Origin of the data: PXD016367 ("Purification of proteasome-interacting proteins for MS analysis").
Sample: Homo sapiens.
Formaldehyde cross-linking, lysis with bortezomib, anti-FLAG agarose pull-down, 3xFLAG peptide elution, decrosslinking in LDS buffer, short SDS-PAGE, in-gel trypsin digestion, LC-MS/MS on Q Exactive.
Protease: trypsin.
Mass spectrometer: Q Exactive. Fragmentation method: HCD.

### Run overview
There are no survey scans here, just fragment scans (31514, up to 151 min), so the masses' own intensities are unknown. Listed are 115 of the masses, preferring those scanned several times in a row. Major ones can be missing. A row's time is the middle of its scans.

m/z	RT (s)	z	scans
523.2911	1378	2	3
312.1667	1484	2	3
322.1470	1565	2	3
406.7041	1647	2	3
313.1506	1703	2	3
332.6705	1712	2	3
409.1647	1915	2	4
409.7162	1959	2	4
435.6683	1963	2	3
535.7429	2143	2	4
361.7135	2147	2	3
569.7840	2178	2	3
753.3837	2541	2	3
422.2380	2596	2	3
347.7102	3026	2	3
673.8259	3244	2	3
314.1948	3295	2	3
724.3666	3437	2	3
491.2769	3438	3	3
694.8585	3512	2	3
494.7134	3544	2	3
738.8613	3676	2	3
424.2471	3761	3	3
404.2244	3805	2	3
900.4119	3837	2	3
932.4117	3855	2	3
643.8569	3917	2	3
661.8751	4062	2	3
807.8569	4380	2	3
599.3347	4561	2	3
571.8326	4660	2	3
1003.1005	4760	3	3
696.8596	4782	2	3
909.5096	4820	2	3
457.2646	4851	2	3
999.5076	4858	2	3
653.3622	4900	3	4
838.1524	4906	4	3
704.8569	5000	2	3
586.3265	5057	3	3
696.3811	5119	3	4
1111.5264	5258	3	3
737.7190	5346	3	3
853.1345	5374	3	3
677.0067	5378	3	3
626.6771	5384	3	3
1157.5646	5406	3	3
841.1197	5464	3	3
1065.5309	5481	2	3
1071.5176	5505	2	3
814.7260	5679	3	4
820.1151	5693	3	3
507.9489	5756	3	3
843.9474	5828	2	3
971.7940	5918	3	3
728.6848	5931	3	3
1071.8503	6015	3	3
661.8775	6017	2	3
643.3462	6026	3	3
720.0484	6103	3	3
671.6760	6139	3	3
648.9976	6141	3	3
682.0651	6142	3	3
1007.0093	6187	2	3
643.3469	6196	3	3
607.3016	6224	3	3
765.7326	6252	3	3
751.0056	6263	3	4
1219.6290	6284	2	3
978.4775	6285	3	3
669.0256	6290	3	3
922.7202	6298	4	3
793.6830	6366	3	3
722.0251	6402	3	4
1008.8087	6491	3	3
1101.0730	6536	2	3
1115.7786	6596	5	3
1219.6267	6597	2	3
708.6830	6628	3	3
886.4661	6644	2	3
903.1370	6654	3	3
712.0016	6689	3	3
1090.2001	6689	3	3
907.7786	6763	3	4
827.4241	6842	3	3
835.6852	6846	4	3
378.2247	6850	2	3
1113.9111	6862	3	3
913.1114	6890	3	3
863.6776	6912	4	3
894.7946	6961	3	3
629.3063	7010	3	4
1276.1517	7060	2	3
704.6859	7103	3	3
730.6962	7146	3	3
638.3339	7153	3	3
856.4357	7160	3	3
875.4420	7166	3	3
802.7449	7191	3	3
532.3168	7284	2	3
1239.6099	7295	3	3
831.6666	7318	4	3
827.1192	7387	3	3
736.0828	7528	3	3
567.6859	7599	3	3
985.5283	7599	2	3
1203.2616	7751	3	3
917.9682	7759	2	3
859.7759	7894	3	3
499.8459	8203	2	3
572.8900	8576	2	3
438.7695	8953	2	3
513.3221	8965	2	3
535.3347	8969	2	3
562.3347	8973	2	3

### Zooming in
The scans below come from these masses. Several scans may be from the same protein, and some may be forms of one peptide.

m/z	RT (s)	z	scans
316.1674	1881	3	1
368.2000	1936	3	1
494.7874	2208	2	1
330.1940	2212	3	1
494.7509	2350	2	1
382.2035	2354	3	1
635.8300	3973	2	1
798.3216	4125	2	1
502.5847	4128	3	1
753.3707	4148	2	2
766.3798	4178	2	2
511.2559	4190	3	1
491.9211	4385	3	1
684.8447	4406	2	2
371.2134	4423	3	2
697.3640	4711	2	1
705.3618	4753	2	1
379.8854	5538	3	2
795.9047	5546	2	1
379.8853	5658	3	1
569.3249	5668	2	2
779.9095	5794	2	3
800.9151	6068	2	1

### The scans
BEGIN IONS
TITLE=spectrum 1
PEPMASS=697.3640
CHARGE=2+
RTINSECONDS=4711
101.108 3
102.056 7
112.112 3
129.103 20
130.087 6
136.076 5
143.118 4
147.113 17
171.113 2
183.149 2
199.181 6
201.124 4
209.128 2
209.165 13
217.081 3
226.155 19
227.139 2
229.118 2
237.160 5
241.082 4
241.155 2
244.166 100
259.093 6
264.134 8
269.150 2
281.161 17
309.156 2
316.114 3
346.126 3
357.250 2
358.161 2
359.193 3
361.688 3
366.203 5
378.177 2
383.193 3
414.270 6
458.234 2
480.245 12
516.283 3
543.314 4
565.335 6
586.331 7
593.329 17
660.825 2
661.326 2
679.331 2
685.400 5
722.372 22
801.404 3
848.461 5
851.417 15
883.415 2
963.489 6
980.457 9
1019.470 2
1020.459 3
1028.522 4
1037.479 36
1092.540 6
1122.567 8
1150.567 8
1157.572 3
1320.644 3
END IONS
Top hit: [Delta:H(2)C(2)]-PLENLEEEGLPK (0.90)
Source protein: 26S proteasome non-ATPase regulatory subunit 6 (PSMD6, Q15008)
Peak annotations:
mz,ion
147.113,y1+ +K
244.166,y2+ +P
357.250,y3+ +L
414.270,y4+ +G
543.314,y5+ +E
801.404,y7+ +EE
1028.522,y9+ +NL
1157.572,y10+ +E
237.160,b2+ +[Delta:H(2)C(2)]-PL
366.203,b3+ +E
480.245,b4+ +N
593.329,b5+ +L
722.372,b6+ +E
851.417,b7+ +E
980.457,b8+ +E
1037.479,b9+ +G
1150.567,b10+ +L
129.103,y1-H2O+
130.087,y1-NH3+
226.155,y2-H2O+
227.139,y2-NH3+
1019.470,b9-H2O+
1020.459,b9-NH3+
209.165,a2+
565.335,a5+
1122.567,a10+
143.118,internal-GL-CO
171.113,internal-GL
241.082,internal-EE-H2O
259.093,internal-EE
316.114,internal-EEG
101.108,Imm-K
102.056,Imm-E

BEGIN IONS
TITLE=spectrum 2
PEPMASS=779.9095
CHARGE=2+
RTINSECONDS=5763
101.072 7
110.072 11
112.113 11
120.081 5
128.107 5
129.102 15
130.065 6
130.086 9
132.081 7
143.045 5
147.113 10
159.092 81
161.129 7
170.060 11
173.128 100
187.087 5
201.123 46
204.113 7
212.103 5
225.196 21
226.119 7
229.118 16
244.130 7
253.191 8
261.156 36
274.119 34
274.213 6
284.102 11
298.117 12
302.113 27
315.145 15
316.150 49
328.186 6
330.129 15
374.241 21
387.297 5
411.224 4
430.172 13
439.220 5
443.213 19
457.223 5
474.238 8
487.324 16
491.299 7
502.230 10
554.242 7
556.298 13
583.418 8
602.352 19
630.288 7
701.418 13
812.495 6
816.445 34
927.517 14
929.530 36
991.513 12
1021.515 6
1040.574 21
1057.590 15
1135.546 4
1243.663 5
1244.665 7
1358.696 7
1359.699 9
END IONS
Top hit: SLDWQIDVDLLNK (0.99)
Source protein: 26S proteasome non-ATPase regulatory subunit 6 (PSMD6, Q15008)
Peak annotations:
mz,ion
147.113,y1+ +K
261.156,y2+ +N
374.241,y3+ +L
487.324,y4+ +L
602.352,y5+ +D
701.418,y6+ +V
816.445,y7+ +D
929.530,y8+ +I
1057.590,y9+ +Q
1243.663,y10+ +W
1358.696,y11+ +D
201.123,b2+ +SL
316.150,b3+ +D
502.230,b4+ +W
630.288,b5+ +Q
129.102,y1-H2O+
130.086,y1-NH3+
244.130,y2-NH3+
173.128,a2+
474.238,a4+
229.118,internal-LD
274.119,internal-DW-CO
302.113,internal-DW
315.145,internal-WQ
328.186,internal-IDV
330.129,internal-DVD
430.172,internal-DWQ
443.213,internal-IDVD
101.072,Imm-Q
159.092,Imm-W
1244.665,y10+ isotope
1359.699,y11+ isotope

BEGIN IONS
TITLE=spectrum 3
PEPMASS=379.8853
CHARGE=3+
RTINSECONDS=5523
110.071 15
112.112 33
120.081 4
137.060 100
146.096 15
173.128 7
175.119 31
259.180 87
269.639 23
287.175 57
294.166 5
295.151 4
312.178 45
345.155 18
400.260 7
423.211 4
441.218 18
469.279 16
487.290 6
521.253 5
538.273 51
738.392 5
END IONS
Top hit: [Delta:H(2)C(2)]-FLLSLPEHR (0.90)
Source protein: 26S proteasome non-ATPase regulatory subunit 6 (PSMD6, Q15008)
Peak annotations:
mz,ion
175.119,y1+ +R
312.178,y2+ +H
441.218,y3+ +E
538.273,y4+ +P
269.639,y4++
738.392,y6+ +SL
287.175,b2+ +[Delta:H(2)C(2)]-FL
400.260,b3+ +L
487.290,b4+ +S
294.166,y2-H2O+
295.151,y2-NH3+
423.211,y3-H2O+
469.279,b4-H2O+
146.096,a1+
259.180,a2+
110.071,Imm-H
120.081,Imm-F

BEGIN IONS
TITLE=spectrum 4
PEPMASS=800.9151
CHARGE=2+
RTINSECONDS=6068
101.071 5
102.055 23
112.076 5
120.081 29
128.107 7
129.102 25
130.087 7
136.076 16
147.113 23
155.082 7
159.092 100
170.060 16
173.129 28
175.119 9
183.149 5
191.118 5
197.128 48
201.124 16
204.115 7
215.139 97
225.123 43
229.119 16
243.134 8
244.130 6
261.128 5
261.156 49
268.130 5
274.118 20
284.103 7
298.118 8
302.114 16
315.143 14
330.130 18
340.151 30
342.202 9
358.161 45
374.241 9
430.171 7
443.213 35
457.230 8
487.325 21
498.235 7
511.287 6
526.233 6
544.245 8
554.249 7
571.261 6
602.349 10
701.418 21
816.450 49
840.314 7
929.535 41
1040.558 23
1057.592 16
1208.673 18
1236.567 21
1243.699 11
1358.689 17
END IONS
Relative to scan 2, this peptide measures about 42.01 Da heavier. The peaks in common include scan 2's y3+, y4+, y5+, y6+, y7+, y8+, y9+ and y11+. Moved by the same mass: scan 2's b2+ to 243.134, b3+ to 358.161, b4+ to 544.245.
Top hit: [Acetyl]-SLDWQIDVDLLNK (0.85)
Source protein: 26S proteasome non-ATPase regulatory subunit 6 (PSMD6, Q15008)
Peak annotations:
mz,ion
147.113,y1+ +K
261.156,y2+ +N
374.241,y3+ +L
487.325,y4+ +L
602.349,y5+ +D
701.418,y6+ +V
816.450,y7+ +D
929.535,y8+ +I
1057.592,y9+ +Q
1358.689,y11+ +DW
243.134,b2+ +[Acetyl]-SL
358.161,b3+ +D
544.245,b4+ +W
129.102,y1-H2O+
130.087,y1-NH3+
244.130,y2-NH3+
1040.558,y9-NH3+
225.123,b2-H2O+
340.151,b3-H2O+
526.233,b4-H2O+
102.055,a1+
215.139,a2+
201.124,internal-LD-CO
229.119,internal-LD
274.118,internal-DW-CO
302.114,internal-DW
330.130,internal-DVD
342.202,internal-DLL
430.171,internal-DWQ
443.213,internal-IDVD
101.071,Imm-Q
159.092,Imm-W

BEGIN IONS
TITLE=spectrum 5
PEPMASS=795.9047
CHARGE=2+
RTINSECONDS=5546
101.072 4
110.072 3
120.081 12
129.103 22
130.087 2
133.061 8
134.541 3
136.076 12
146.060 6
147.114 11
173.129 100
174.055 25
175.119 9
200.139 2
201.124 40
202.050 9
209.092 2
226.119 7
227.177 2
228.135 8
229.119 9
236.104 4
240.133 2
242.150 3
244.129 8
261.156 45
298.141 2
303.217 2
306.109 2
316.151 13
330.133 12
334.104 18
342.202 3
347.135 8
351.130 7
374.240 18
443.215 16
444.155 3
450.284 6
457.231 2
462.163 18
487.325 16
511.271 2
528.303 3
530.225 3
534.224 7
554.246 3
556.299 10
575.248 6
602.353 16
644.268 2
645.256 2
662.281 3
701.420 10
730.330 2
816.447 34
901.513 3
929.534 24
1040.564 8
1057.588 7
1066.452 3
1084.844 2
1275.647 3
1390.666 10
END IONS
Against scan 2, this peptide measures about 31.99 Da heavier. The peaks in common include that scan's y2+, y3+, y4+, y5+, y6+, y7+, y8+ and y9+. Moved by the same mass: scan 2's b4+ to 534.224, b5+ to 662.281, y10+ to 1275.647.
Top hit: SLDW[Dioxidation]QIDVDLLNK (0.90)
Source protein: 26S proteasome non-ATPase regulatory subunit 6 (PSMD6, Q15008)
Peak annotations:
mz,ion
147.114,y1+ +K
261.156,y2+ +N
374.240,y3+ +L
487.325,y4+ +L
602.353,y5+ +D
701.420,y6+ +V
816.447,y7+ +D
929.534,y8+ +I
1057.588,y9+ +Q
1275.647,y10+ +W[Dioxidation]
201.124,b2+ +SL
316.151,b3+ +D
534.224,b4+ +W[Dioxidation]
662.281,b5+ +Q
129.103,y1-H2O+
130.087,y1-NH3+
244.129,y2-NH3+
1040.564,y9-NH3+
298.141,b3-H2O+
644.268,b5-H2O+
645.256,b5-NH3+
173.129,a2+
200.139,internal-LN-CO
227.177,internal-LL
228.135,internal-LN
229.119,internal-LD
242.150,internal-QI
306.109,internal-DW[Dioxidation]-CO
330.133,internal-DVD
334.104,internal-DW[Dioxidation]
342.202,internal-DLL
347.135,internal-W[Dioxidation]Q
443.215,internal-IDVD
462.163,internal-DW[Dioxidation]Q
575.248,internal-LDW[Dioxidation]Q
101.072,Imm-Q

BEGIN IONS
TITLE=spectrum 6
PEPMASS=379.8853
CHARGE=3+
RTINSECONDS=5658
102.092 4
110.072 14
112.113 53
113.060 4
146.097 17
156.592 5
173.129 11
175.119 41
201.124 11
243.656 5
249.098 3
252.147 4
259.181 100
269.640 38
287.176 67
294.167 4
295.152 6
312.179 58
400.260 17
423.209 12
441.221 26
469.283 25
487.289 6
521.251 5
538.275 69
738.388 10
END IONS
The same precursor as scan 3, but 2 min later. Shared peaks include that scan's b3+, b4+, y1+, y2+, y3+, y4+, y4++ and y6+.
Top hit: [Delta:H(2)C(2)]-FLLSLPEHR (0.90)
Source protein: 26S proteasome non-ATPase regulatory subunit 6 (PSMD6, Q15008)
Peak annotations:
mz,ion
175.119,y1+ +R
312.179,y2+ +H
156.592,y2++
441.221,y3+ +E
538.275,y4+ +P
269.640,y4++
738.388,y6+ +SL
287.176,b2+ +[Delta:H(2)C(2)]-FL
400.260,b3+ +L
487.289,b4+ +S
294.167,y2-H2O+
295.152,y2-NH3+
423.209,y3-H2O+
521.251,y4-NH3+
469.283,b4-H2O+
146.097,a1+
259.181,a2+
173.129,internal-LS-CO
201.124,internal-LS
110.072,Imm-H

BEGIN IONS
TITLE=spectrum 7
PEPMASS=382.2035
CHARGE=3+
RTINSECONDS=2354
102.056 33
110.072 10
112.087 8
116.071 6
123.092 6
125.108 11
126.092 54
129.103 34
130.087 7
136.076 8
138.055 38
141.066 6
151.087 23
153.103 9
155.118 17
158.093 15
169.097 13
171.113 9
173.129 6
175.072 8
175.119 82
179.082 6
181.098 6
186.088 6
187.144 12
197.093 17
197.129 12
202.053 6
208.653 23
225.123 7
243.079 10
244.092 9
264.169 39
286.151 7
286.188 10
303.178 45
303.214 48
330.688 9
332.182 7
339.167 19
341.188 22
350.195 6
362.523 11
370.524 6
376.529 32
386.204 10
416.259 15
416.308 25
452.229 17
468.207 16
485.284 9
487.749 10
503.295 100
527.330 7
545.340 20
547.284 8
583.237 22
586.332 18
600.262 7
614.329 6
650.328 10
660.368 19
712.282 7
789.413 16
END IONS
Top hit: [Acetyl]-KANEDELKR (0.90)
Source protein: 26S proteasome non-ATPase regulatory subunit 6 (PSMD6, Q15008)
Peak annotations:
mz,ion
175.119,y1+ +R
303.214,y2+ +K
208.653,y3++ +L
545.340,y4+ +E
660.368,y5+ +D
330.688,y5++
789.413,y6+ +E
452.229,y7++ +N
487.749,y8++ +A
171.113,b1+ +[Acetyl]-K
600.262,b5+
158.093,y1-NH3+
286.188,y2-NH3+
527.330,y4-H2O+
264.169,y4-H2O++
386.204,y6-H2O++
225.123,b2-NH3+
339.167,b3-NH3+
468.207,b4-NH3+
583.237,b5-NH3+
712.282,b6-NH3+
376.529,p-NH3+++
102.056,Imm-E
112.087,Imm-R-NH3

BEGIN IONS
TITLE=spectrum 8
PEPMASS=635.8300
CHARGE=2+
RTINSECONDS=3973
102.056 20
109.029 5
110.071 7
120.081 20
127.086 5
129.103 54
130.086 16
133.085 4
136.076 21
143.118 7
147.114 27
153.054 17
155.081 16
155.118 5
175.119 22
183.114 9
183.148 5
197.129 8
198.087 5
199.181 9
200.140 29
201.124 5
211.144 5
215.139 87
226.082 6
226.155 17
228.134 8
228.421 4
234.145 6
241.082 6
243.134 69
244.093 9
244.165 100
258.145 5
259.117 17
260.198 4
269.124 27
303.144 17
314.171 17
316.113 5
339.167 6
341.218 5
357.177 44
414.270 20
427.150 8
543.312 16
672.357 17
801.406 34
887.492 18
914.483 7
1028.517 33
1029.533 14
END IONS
Against scan 1, this peptide measures about 123.07 Da lighter. Shared peaks include scan 1's y1+, y2+, y4+, y5+, y7+ and y9+. Moved by the same mass: that scan's b3+ to 243.134 (b2+ here), b4+ to 357.177 (b3+ here).
Top hit: LENLEEEGLPK (0.99)
Source protein: 26S proteasome non-ATPase regulatory subunit 6 (PSMD6, Q15008)
Peak annotations:
mz,ion
147.114,y1+ +K
244.165,y2+ +P
414.270,y4+ +GL
543.312,y5+ +E
672.357,y6+ +E
801.406,y7+ +E
914.483,y8+ +L
1028.517,y9+ +N
243.134,b2+ +LE
357.177,b3+ +N
129.103,y1-H2O+
130.086,y1-NH3+
226.155,y2-H2O+
339.167,b3-H2O+
215.139,a2+
183.148,internal-LP-CO
200.140,internal-NL-CO
211.144,internal-LP
226.082,internal-EN-H2O
228.134,internal-NL
244.093,internal-EN
316.113,internal-EEG
102.056,Imm-E

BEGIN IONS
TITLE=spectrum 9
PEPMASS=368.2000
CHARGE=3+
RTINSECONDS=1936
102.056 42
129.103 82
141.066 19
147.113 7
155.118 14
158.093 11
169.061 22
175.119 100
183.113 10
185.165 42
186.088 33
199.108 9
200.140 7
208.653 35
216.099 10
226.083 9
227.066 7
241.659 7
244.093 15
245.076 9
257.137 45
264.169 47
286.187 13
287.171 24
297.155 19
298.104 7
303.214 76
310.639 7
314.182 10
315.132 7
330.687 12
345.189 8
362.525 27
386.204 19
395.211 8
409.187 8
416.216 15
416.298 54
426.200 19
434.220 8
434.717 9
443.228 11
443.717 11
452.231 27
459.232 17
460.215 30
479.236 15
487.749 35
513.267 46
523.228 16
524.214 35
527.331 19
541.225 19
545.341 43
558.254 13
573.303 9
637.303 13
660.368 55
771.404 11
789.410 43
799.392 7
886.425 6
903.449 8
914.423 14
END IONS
Compared with scan 7, this peptide measures about 42.01 Da lighter. Recurring here: that scan's y2+, y3++, y4+, y5+, y5++, y6+, y7++ and y8++. Moved by the same mass: that scan's b5+ to 558.254.
Top hit: KANEDELKR (0.99)
Source protein: 26S proteasome non-ATPase regulatory subunit 6 (PSMD6, Q15008)
Peak annotations:
mz,ion
175.119,y1+ +R
303.214,y2+ +K
416.298,y3+ +L
208.653,y3++
545.341,y4+ +E
660.368,y5+ +D
330.687,y5++
789.410,y6+ +E
395.211,y6++
903.449,y7+ +N
452.231,y7++
487.749,y8++ +A
200.140,b2+ +KA
314.182,b3+ +N
443.228,b4+ +E
558.254,b5+ +D
158.093,y1-NH3+
527.331,y4-H2O+
264.169,y4-H2O++
771.404,y6-H2O+
386.204,y6-H2O++
886.425,y7-NH3+
443.717,y7-NH3++
479.236,y8-NH3++
183.113,b2-NH3+
297.155,b3-NH3+
426.200,b4-NH3+
541.225,b5-NH3+
286.187,a3+
362.525,p-NH3+++
186.088,internal-AN
216.099,internal-NE-CO
226.083,internal-NE-H2O
227.066,internal-ED-H2O
244.093,internal-NE
245.076,internal-ED
315.132,internal-ANE
102.056,Imm-E

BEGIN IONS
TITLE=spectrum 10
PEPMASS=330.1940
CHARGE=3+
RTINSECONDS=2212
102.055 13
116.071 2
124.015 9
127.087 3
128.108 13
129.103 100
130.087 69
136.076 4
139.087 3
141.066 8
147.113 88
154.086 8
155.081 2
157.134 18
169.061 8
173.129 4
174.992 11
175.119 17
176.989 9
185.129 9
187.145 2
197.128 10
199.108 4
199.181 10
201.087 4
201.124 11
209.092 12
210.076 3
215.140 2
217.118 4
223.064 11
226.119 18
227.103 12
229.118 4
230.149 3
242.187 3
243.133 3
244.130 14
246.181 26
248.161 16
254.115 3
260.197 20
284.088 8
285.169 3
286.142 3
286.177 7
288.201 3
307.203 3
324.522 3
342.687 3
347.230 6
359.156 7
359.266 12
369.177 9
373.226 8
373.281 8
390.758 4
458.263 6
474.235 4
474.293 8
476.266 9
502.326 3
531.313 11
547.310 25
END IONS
Top hit: DKDKELLK (0.99)
Source protein: Ubiquitin-like domain-containing CTD phosphatase 1 (UBLCP1, Q8WVY7)
Peak annotations:
mz,ion
147.113,y1+ +K
260.197,y2+ +L
373.281,y3+ +L
187.145,y3++
502.326,y4+ +E
373.226,y6++ +DK
244.130,b2+ +DK
359.156,b3+ +D
129.103,y1-H2O+
130.087,y1-NH3+
242.187,y2-H2O+
307.203,y5-NH3++
226.119,b2-H2O+
227.103,b2-NH3+
324.522,p-NH3+++
102.055,Imm-E

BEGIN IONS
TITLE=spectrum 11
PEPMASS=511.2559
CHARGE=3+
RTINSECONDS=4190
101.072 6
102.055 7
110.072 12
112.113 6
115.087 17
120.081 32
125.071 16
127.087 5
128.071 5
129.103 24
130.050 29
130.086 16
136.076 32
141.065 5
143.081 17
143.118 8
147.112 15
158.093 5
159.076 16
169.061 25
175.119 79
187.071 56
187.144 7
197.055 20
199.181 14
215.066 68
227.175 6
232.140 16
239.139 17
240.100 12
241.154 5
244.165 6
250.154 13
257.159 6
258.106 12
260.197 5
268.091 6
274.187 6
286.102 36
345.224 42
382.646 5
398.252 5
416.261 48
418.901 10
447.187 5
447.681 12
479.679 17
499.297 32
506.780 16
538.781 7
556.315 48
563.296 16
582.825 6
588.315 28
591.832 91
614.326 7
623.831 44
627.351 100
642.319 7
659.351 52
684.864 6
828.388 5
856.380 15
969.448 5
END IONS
Top hit: [Acetyl]-GDAAVRDELM[Oxidation]AAVR (0.85)
Source protein: 26S proteasome non-ATPase regulatory subunit 6 (PSMD6, Q15008)
Peak annotations:
mz,ion
175.119,y1+ +R
274.187,y2+ +V
345.224,y3+ +A
416.261,y4+ +A
563.296,y5+ +M[Oxidation]
538.781,y9++
588.315,y10++ +V
623.831,y11++ +A
659.351,y12++ +A
215.066,b2+ +[Acetyl]-GD
286.102,b3+ +A
856.380,b8+
158.093,y1-NH3+
257.159,y2-NH3+
398.252,y4-H2O+
499.297,y5-CH4SO+
506.780,y9-CH4SO++
556.315,y10-CH4SO++
591.832,y11-CH4SO++
627.351,y12-CH4SO++
197.055,b2-H2O+
268.091,b3-H2O+
187.071,a2+
258.106,a3+
828.388,a8+
115.087,internal-AA-CO
143.081,internal-AA
102.055,Imm-E

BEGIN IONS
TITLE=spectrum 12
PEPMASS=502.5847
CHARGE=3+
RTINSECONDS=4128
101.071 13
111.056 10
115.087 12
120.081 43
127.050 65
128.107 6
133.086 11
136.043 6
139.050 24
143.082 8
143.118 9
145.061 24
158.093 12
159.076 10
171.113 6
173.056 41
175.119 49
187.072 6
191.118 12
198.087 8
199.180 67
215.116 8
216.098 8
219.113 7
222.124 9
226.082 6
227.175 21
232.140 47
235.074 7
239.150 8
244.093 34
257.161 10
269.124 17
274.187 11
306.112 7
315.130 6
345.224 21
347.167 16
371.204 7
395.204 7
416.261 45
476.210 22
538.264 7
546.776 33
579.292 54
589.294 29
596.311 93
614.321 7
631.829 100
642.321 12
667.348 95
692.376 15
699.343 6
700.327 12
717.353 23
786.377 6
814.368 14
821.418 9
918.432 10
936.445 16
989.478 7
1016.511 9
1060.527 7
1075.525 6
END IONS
Against scan 11, the neutral mass is about 26.01 Da lighter. Shared peaks include that scan's y1+, y2+, y3+ and y4+.
Top hit: GDAAVRDELM[Dioxidation]AAVR (0.90)
Source protein: 26S proteasome non-ATPase regulatory subunit 6 (PSMD6, Q15008)
Peak annotations:
mz,ion
175.119,y1+ +R
274.187,y2+ +V
345.224,y3+ +A
416.261,y4+ +A
579.292,y5+ +M[Dioxidation]
692.376,y6+ +L
821.418,y7+ +E
936.445,y8+ +D
546.776,y9++ +R
596.311,y10++ +V
631.829,y11++ +A
667.348,y12++ +A
173.056,b2+ +GD
244.093,b3+ +A
315.130,b4+ +A
814.368,b8+
158.093,y1-NH3+
257.161,y2-NH3+
918.432,y8-H2O+
1075.525,y9-NH3+
538.264,y9-NH3++
226.082,b3-H2O+
145.061,a2+
216.098,a3+
786.377,a8+
115.087,internal-AA-CO
143.082,internal-AA
143.118,internal-AV-CO
159.076,internal-DA-CO
171.113,internal-AV
187.072,internal-DA
235.074,internal-M[Dioxidation]A
306.112,internal-M[Dioxidation]AA
371.204,internal-VRD

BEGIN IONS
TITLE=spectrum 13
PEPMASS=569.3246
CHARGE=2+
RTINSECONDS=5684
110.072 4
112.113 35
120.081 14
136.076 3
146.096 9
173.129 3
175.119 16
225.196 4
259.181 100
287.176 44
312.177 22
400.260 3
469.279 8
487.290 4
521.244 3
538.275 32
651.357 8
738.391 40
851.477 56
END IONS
Same neutral mass as scan 3, in a different charge state, but 3 min later. The peaks in common include scan 3's b2+, b3+, b4+, y1+, y2+, y4+ and y6+.
Top hit: [Delta:H(2)C(2)]-FLLSLPEHR (0.85)
Source protein: 26S proteasome non-ATPase regulatory subunit 6 (PSMD6, Q15008)
Peak annotations:
mz,ion
175.119,y1+ +R
312.177,y2+ +H
538.275,y4+ +PE
651.357,y5+ +L
738.391,y6+ +S
851.477,y7+ +L
287.176,b2+ +[Delta:H(2)C(2)]-FL
400.260,b3+ +L
487.290,b4+ +S
521.244,y4-NH3+
469.279,b4-H2O+
146.096,a1+
259.181,a2+
110.072,Imm-H
120.081,Imm-F

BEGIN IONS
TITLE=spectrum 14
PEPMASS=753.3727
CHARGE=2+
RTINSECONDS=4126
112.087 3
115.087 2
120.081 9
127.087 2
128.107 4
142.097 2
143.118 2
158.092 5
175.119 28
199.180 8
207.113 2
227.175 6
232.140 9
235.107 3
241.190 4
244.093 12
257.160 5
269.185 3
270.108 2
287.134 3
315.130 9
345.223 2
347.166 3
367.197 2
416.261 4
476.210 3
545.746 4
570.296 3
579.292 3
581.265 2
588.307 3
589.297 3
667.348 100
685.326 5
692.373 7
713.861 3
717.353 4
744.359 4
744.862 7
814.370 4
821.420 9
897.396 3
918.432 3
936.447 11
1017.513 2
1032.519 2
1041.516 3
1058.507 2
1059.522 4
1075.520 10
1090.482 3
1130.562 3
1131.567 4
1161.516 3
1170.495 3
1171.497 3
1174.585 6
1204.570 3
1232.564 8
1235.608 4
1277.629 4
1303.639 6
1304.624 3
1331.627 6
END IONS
Same neutral mass as scan 12, in a different charge state and at about the same time. Shared peaks include that scan's y1+, y3+, y4+, y5+, y6+, y7+, y8+ and y12++.
Top hit: GDAAVRDELM[Dioxidation]AAVR (0.90)
Source protein: 26S proteasome non-ATPase regulatory subunit 6 (PSMD6, Q15008)
Peak annotations:
mz,ion
175.119,y1+ +R
345.223,y3+ +AV
416.261,y4+ +A
579.292,y5+ +M[Dioxidation]
692.373,y6+ +L
821.420,y7+ +E
936.447,y8+ +D
667.348,y12++
244.093,b3+ +GDA
315.130,b4+ +A
570.296,b6+ +VR
685.326,b7+ +D
814.370,b8+ +E
1090.482,b10+ +LM[Dioxidation]
545.746,b10++
1161.516,b11+ +A
581.265,b11++
1232.564,b12+ +A
1331.627,b13+ +V
158.092,y1-NH3+
257.160,y2-NH3+
918.432,y8-H2O+
1075.520,y9-NH3+
1174.585,y10-NH3+
287.134,a4+
744.359,p-H2O++
744.862,p-NH3++
112.087,Imm-R-NH3

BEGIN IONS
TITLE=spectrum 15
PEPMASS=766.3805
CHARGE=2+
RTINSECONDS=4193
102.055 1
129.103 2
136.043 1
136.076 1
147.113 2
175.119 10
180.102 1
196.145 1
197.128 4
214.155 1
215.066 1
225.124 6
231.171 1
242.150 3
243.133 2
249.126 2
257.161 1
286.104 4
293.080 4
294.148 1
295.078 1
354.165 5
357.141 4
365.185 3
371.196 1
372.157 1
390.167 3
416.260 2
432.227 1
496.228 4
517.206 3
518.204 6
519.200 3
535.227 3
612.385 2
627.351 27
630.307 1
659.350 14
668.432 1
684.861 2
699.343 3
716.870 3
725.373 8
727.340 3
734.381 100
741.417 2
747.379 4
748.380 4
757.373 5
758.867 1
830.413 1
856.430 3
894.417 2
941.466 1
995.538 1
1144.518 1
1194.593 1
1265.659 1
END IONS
The same neutral mass as scan 11, in a different charge state and at about the same time. Shared peaks include that scan's b2+, b3+, y1+, y4+ and y12++.
Top hit: [Acetyl]-GDAAVRDELM[Oxidation]AAVR (0.90)
Source protein: 26S proteasome non-ATPase regulatory subunit 6 (PSMD6, Q15008)
Peak annotations:
mz,ion
175.119,y1+ +R
416.260,y4+ +AAV
659.350,y12++
716.870,y13++ +D
215.066,b2+ +[Acetyl]-GD
286.104,b3+ +A
357.141,b4+ +A
727.340,b7+ +VRD
257.161,y2-NH3+
612.385,y6-CH4SO+
627.351,y12-CH4SO++
684.861,y13-CH4SO++
699.343,a7+
734.381,p-CH4SO++
757.373,p-H2O++
102.055,Imm-E

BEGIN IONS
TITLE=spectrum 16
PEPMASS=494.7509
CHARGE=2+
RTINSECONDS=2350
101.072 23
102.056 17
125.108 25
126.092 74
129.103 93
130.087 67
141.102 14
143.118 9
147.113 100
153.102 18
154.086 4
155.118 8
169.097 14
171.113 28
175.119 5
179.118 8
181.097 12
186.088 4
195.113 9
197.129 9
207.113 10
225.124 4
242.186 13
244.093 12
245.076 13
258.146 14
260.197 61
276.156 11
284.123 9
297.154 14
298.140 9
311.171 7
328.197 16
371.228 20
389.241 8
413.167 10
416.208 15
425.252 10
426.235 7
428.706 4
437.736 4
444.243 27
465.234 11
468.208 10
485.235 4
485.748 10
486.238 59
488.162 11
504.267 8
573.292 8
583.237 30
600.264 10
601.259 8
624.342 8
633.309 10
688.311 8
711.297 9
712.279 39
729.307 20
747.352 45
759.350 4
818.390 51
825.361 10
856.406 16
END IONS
Relative to scan 7, this peptide measures about 156.10 Da lighter. Shared peaks include scan 7's b1+ and b5+. Shifted by that mass: that scan's y2+ to 147.113 (y1+ here), y4+ to 389.241 (y3+ here), y5+ to 504.267 (y4+ here), y6+ to 633.309 (y5+ here).
Top hit: [Acetyl]-KANEDELK (0.90)
Source protein: 26S proteasome non-ATPase regulatory subunit 6 (PSMD6, Q15008)
Peak annotations:
mz,ion
147.113,y1+ +K
260.197,y2+ +L
389.241,y3+ +E
504.267,y4+ +D
633.309,y5+ +E
747.352,y6+ +N
818.390,y7+ +A
171.113,b1+ +[Acetyl]-K
485.235,b4+ +ANE
600.264,b5+ +D
729.307,b6+ +E
129.103,y1-H2O+
130.087,y1-NH3+
242.186,y2-H2O+
371.228,y3-H2O+
225.124,b2-NH3+
468.208,b4-NH3+
583.237,b5-NH3+
711.297,b6-H2O+
712.279,b6-NH3+
825.361,b7-NH3+
143.118,a1+
328.197,a3+
485.748,p-H2O++
486.238,p-NH3++
186.088,internal-AN
244.093,internal-NE
245.076,internal-ED
488.162,internal-NEDE
102.056,Imm-E

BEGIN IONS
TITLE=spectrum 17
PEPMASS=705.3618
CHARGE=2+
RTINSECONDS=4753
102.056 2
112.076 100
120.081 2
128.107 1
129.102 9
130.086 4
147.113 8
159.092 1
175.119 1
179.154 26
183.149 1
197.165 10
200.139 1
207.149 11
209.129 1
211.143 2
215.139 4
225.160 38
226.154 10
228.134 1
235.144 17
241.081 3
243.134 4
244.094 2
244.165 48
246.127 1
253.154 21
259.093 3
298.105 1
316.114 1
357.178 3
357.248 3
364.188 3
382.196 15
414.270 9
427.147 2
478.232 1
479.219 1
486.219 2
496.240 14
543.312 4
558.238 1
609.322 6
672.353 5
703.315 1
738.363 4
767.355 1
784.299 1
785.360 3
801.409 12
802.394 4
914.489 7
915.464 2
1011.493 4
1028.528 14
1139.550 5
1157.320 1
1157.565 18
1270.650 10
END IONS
Relative to scan 1, the neutral mass is about 16.00 Da heavier. Shared peaks include scan 1's y1+, y2+, y3+, y4+, y5+, y9+ and y10+. Moved by the same mass: that scan's b2+ to 253.154, b3+ to 382.196, b4+ to 496.240, b5+ to 609.322, b6+ to 738.363.
Top hit: [Acetyl]-PLENLEEEGLPK (0.99)
Source protein: 26S proteasome non-ATPase regulatory subunit 6 (PSMD6, Q15008)
Peak annotations:
mz,ion
147.113,y1+ +K
244.165,y2+ +P
357.248,y3+ +L
414.270,y4+ +G
543.312,y5+ +E
672.353,y6+ +E
914.489,y8+ +LE
1028.528,y9+ +N
1157.565,y10+ +E
1270.650,y11+ +L
253.154,b2+ +[Acetyl]-PL
382.196,b3+ +E
496.240,b4+ +N
609.322,b5+ +L
738.363,b6+ +E
129.102,y1-H2O+
130.086,y1-NH3+
226.154,y2-H2O+
1011.493,y9-NH3+
1139.550,y10-H2O+
235.144,b2-H2O+
364.188,b3-H2O+
478.232,b4-H2O+
112.076,a1+
225.160,a2+
183.149,internal-LP-CO
200.139,internal-NL-CO
211.143,internal-LP
215.139,internal-LE-CO
228.134,internal-NL
241.081,internal-EE-H2O
243.134,internal-LE
244.094,internal-EN
259.093,internal-EE
298.105,internal-EEG-H2O
316.114,internal-EEG
357.178,internal-LEN
486.219,internal-ENLE
102.056,Imm-E

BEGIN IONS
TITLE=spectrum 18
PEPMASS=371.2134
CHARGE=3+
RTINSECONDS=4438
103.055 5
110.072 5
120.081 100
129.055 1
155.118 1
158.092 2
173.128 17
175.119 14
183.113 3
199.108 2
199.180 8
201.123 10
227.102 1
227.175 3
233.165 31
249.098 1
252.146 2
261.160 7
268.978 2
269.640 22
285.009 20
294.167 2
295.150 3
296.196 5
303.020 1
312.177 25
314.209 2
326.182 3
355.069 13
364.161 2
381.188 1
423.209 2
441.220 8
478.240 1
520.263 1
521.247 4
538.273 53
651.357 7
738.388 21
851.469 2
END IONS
Relative to scan 3, the neutral mass is about 26.02 Da lighter. The peaks in common include that scan's y1+, y2+, y3+, y4+, y4++ and y6+. Moved by the same mass: that scan's b2+ to 261.160.
Top hit: FLLSLPEHR (0.99)
Source protein: 26S proteasome non-ATPase regulatory subunit 6 (PSMD6, Q15008)
Peak annotations:
mz,ion
175.119,y1+ +R
312.177,y2+ +H
441.220,y3+ +E
538.273,y4+ +P
269.640,y4++
651.357,y5+ +L
326.182,y5++
738.388,y6+ +S
851.469,y7+ +L
261.160,b2+ +FL
158.092,y1-NH3+
294.167,y2-H2O+
295.150,y2-NH3+
423.209,y3-H2O+
520.263,y4-H2O+
521.247,y4-NH3+
233.165,a2+
173.128,internal-LS-CO
183.113,internal-LS-H2O
199.108,internal-PE-CO
199.180,internal-LL-CO
201.123,internal-LS
227.102,internal-PE
227.175,internal-LL
296.196,internal-LLS-H2O
314.209,internal-LLS
364.161,internal-PEH
110.072,Imm-H
120.081,Imm-F

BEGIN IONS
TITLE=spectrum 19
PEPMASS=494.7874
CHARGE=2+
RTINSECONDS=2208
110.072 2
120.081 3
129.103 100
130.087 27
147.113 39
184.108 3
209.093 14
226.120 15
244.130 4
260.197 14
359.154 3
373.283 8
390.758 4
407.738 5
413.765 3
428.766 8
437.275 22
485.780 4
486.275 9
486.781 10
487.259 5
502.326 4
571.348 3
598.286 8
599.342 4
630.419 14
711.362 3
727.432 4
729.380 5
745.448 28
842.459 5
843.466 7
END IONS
The same neutral mass as scan 10, at another charge and at about the same time. Shared peaks include that scan's b2+, b3+, y1+, y2+, y3+ and y4+.
Top hit: DKDKELLK (0.99)
Source protein: Ubiquitin-like domain-containing CTD phosphatase 1 (UBLCP1, Q8WVY7)
Peak annotations:
mz,ion
147.113,y1+ +K
260.197,y2+ +L
373.283,y3+ +L
502.326,y4+ +E
630.419,y5+ +K
745.448,y6+ +D
437.275,y7++ +K
244.130,b2+ +DK
359.154,b3+ +D
487.259,b4+ +K
729.380,b6+ +EL
842.459,b7+ +L
129.103,y1-H2O+
130.087,y1-NH3+
727.432,y6-H2O+
428.766,y7-NH3++
226.120,b2-H2O+
598.286,b5-H2O+
711.362,b6-H2O+
485.780,p-H2O++
486.275,p-NH3++
486.781,p-NH3++ isotope

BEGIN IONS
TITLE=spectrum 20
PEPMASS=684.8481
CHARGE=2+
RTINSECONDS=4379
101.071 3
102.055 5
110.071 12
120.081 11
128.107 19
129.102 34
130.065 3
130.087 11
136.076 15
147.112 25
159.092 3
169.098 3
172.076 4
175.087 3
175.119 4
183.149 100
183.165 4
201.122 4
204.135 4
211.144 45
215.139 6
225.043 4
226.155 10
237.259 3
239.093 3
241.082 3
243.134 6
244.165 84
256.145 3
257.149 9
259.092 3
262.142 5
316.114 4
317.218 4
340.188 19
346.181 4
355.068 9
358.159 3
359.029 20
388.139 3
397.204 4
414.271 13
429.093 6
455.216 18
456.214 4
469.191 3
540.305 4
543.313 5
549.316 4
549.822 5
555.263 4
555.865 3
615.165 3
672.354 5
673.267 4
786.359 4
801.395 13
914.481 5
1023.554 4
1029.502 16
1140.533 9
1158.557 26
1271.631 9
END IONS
Relative to scan 1, this peptide measures about 25.03 Da lighter. Shared peaks include scan 1's y1+, y2+, y4+, y5+ and y7+. Shifted by that mass: that scan's b4+ to 455.216.
Top hit: PLEN[Deamidated]LEEEGLPK (0.99)
Source protein: 26S proteasome non-ATPase regulatory subunit 6 (PSMD6, Q15008)
Peak annotations:
mz,ion
147.112,y1+ +K
244.165,y2+ +P
414.271,y4+ +GL
543.313,y5+ +E
672.354,y6+ +E
801.395,y7+ +E
914.481,y8+ +L
1029.502,y9+ +N[Deamidated]
1158.557,y10+ +E
1271.631,y11+ +L
211.144,b2+ +PL
340.188,b3+ +E
455.216,b4+ +N[Deamidated]
129.102,y1-H2O+
130.087,y1-NH3+
226.155,y2-H2O+
1140.533,y10-H2O+
183.149,a2+
215.139,internal-LE-CO
241.082,internal-EE-H2O
243.134,internal-LE
259.092,internal-EE
316.114,internal-EEG
358.159,internal-LEN[Deamidated]
397.204,internal-EGLP
102.055,Imm-E

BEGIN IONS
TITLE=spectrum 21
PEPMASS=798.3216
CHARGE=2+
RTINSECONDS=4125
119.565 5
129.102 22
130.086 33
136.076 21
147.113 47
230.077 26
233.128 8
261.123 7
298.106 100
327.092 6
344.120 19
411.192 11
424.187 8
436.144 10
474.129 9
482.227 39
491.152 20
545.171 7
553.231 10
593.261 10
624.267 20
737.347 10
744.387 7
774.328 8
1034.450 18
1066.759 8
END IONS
Top hit: DNNM[Oxidation]APYYEALC[Trioxidation]K (0.90)
Source protein: 26S proteasome non-ATPase regulatory subunit 6 (PSMD6, Q15008)
Peak annotations:
mz,ion
147.113,y1+ +K
298.106,y2+ +C[Trioxidation]
411.192,y3+ +L
482.227,y4+ +A
774.328,y6+ +YE
1034.450,y8+ +PY
230.077,b2+ +DN
344.120,b3+ +N
491.152,b4+ +M[Oxidation]
129.102,y1-H2O+
130.086,y1-NH3+
593.261,y5-H2O+
327.092,b3-NH3+
474.129,b4-NH3+
545.171,b5-NH3+
233.128,internal-PY-CO
261.123,internal-PY
424.187,internal-PYY
553.231,internal-PYYE
624.267,internal-PYYEA
737.347,internal-PYYEAL
136.076,Imm-Y

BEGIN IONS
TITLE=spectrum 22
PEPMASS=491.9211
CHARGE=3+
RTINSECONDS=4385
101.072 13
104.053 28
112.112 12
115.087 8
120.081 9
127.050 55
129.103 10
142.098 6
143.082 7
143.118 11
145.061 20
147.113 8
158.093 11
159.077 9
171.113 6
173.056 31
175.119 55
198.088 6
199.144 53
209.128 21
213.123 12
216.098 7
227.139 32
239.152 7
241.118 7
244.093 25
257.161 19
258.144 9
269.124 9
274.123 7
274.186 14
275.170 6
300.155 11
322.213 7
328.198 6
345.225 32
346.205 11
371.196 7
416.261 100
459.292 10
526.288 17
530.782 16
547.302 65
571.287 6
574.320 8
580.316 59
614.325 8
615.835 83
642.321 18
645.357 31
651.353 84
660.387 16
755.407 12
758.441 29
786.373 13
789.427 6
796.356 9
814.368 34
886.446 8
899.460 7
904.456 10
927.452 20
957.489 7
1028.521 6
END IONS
Against scan 14, the neutral mass is about 31.99 Da lighter. Shared peaks include that scan's b3+, b8+, y1+, y3+ and y4+. Shifted by that mass, divided by the ion's charge: that scan's y5+ to 547.302, y6+ to 660.387, y7+ to 789.427, y8+ to 904.456, y12++ to 651.353.
Top hit: GDAAVRDELMAAVR (0.99)
Source protein: 26S proteasome non-ATPase regulatory subunit 6 (PSMD6, Q15008)
Peak annotations:
mz,ion
175.119,y1+ +R
274.186,y2+ +V
345.225,y3+ +A
416.261,y4+ +A
547.302,y5+ +M
660.387,y6+ +L
789.427,y7+ +E
904.456,y8+ +D
530.782,y9++ +R
580.316,y10++ +V
615.835,y11++ +A
651.353,y12++ +A
173.056,b2+ +GD
244.093,b3+ +A
814.368,b8+
927.452,b9+ +L
158.093,y1-NH3+
257.161,y2-NH3+
328.198,y3-NH3+
886.446,y8-H2O+
796.356,b8-H2O+
145.061,a2+
216.098,a3+
786.373,a8+
899.460,a9+
115.087,internal-AA-CO
143.082,internal-AA
143.118,internal-AV-CO
171.113,internal-AV
274.123,internal-MAA
104.053,Imm-M

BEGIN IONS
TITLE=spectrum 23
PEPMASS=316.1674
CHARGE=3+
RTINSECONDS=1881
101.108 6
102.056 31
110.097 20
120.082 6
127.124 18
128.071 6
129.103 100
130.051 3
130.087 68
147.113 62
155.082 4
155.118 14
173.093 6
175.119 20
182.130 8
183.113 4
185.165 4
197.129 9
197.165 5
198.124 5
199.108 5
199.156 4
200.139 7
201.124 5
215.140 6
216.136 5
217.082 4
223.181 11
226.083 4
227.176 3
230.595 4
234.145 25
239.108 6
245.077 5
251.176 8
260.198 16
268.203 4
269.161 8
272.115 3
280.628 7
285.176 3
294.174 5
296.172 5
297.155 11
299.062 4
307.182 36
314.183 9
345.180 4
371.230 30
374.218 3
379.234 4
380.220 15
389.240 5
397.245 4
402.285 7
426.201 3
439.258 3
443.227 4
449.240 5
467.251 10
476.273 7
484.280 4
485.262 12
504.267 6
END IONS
Relative to scan 16, this peptide measures about 42.01 Da lighter. The peaks in common include scan 16's y1+, y2+, y3+ and y4+. Shifted by that mass: that scan's b4+ to 443.227.
Top hit: KANEDELK (0.99)
Source protein: 26S proteasome non-ATPase regulatory subunit 6 (PSMD6, Q15008)
Peak annotations:
mz,ion
147.113,y1+ +K
260.198,y2+ +L
389.240,y3+ +E
504.267,y4+ +D
200.139,b2+ +KA
314.183,b3+ +N
443.227,b4+ +E
129.103,y1-H2O+
130.087,y1-NH3+
371.230,y3-H2O+
182.130,b2-H2O+
183.113,b2-NH3+
296.172,b3-H2O+
297.155,b3-NH3+
426.201,b4-NH3+
101.108,a1+
102.056,Imm-E

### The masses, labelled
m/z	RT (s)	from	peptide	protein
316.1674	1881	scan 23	KANEDELK	PSMD6
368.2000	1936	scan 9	KANEDELKR	PSMD6
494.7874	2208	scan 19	DKDKELLK	UBLCP1
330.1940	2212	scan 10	DKDKELLK	UBLCP1
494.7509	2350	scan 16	[Acetyl]-KANEDELK	PSMD6
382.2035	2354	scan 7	[Acetyl]-KANEDELKR	PSMD6
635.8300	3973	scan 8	LENLEEEGLPK	PSMD6
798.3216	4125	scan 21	DNNM[Oxidation]APYYEALC[Trioxidation]K	PSMD6
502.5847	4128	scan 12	GDAAVRDELM[Dioxidation]AAVR	PSMD6
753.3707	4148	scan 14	GDAAVRDELM[Dioxidation]AAVR	PSMD6
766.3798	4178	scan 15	[Acetyl]-GDAAVRDELM[Oxidation]AAVR	PSMD6
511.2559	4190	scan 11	[Acetyl]-GDAAVRDELM[Oxidation]AAVR	PSMD6
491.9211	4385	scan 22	GDAAVRDELMAAVR	PSMD6
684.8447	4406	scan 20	PLEN[Deamidated]LEEEGLPK	PSMD6
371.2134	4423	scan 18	FLLSLPEHR	PSMD6
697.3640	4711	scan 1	[Delta:H(2)C(2)]-PLENLEEEGLPK	PSMD6
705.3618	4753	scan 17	[Acetyl]-PLENLEEEGLPK	PSMD6
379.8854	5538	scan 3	[Delta:H(2)C(2)]-FLLSLPEHR	PSMD6
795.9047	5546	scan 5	SLDW[Dioxidation]QIDVDLLNK	PSMD6
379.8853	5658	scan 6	[Delta:H(2)C(2)]-FLLSLPEHR	PSMD6
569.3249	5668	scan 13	[Delta:H(2)C(2)]-FLLSLPEHR	PSMD6
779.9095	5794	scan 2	SLDWQIDVDLLNK	PSMD6
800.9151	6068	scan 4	[Acetyl]-SLDWQIDVDLLNK	PSMD6

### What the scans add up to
- Scans 1, 2, 3, 4, 5, 6, 7, 8, 9, 11, 12, 13, 14, 15, 16, 17, 18, 20, 21, 22 and 23: 8 peptides of 26S proteasome non-ATPase regulatory subunit 6 (PSMD6, Q15008). These scans cover residues 2-13, 24-72 and 75-83 of its 389 residues.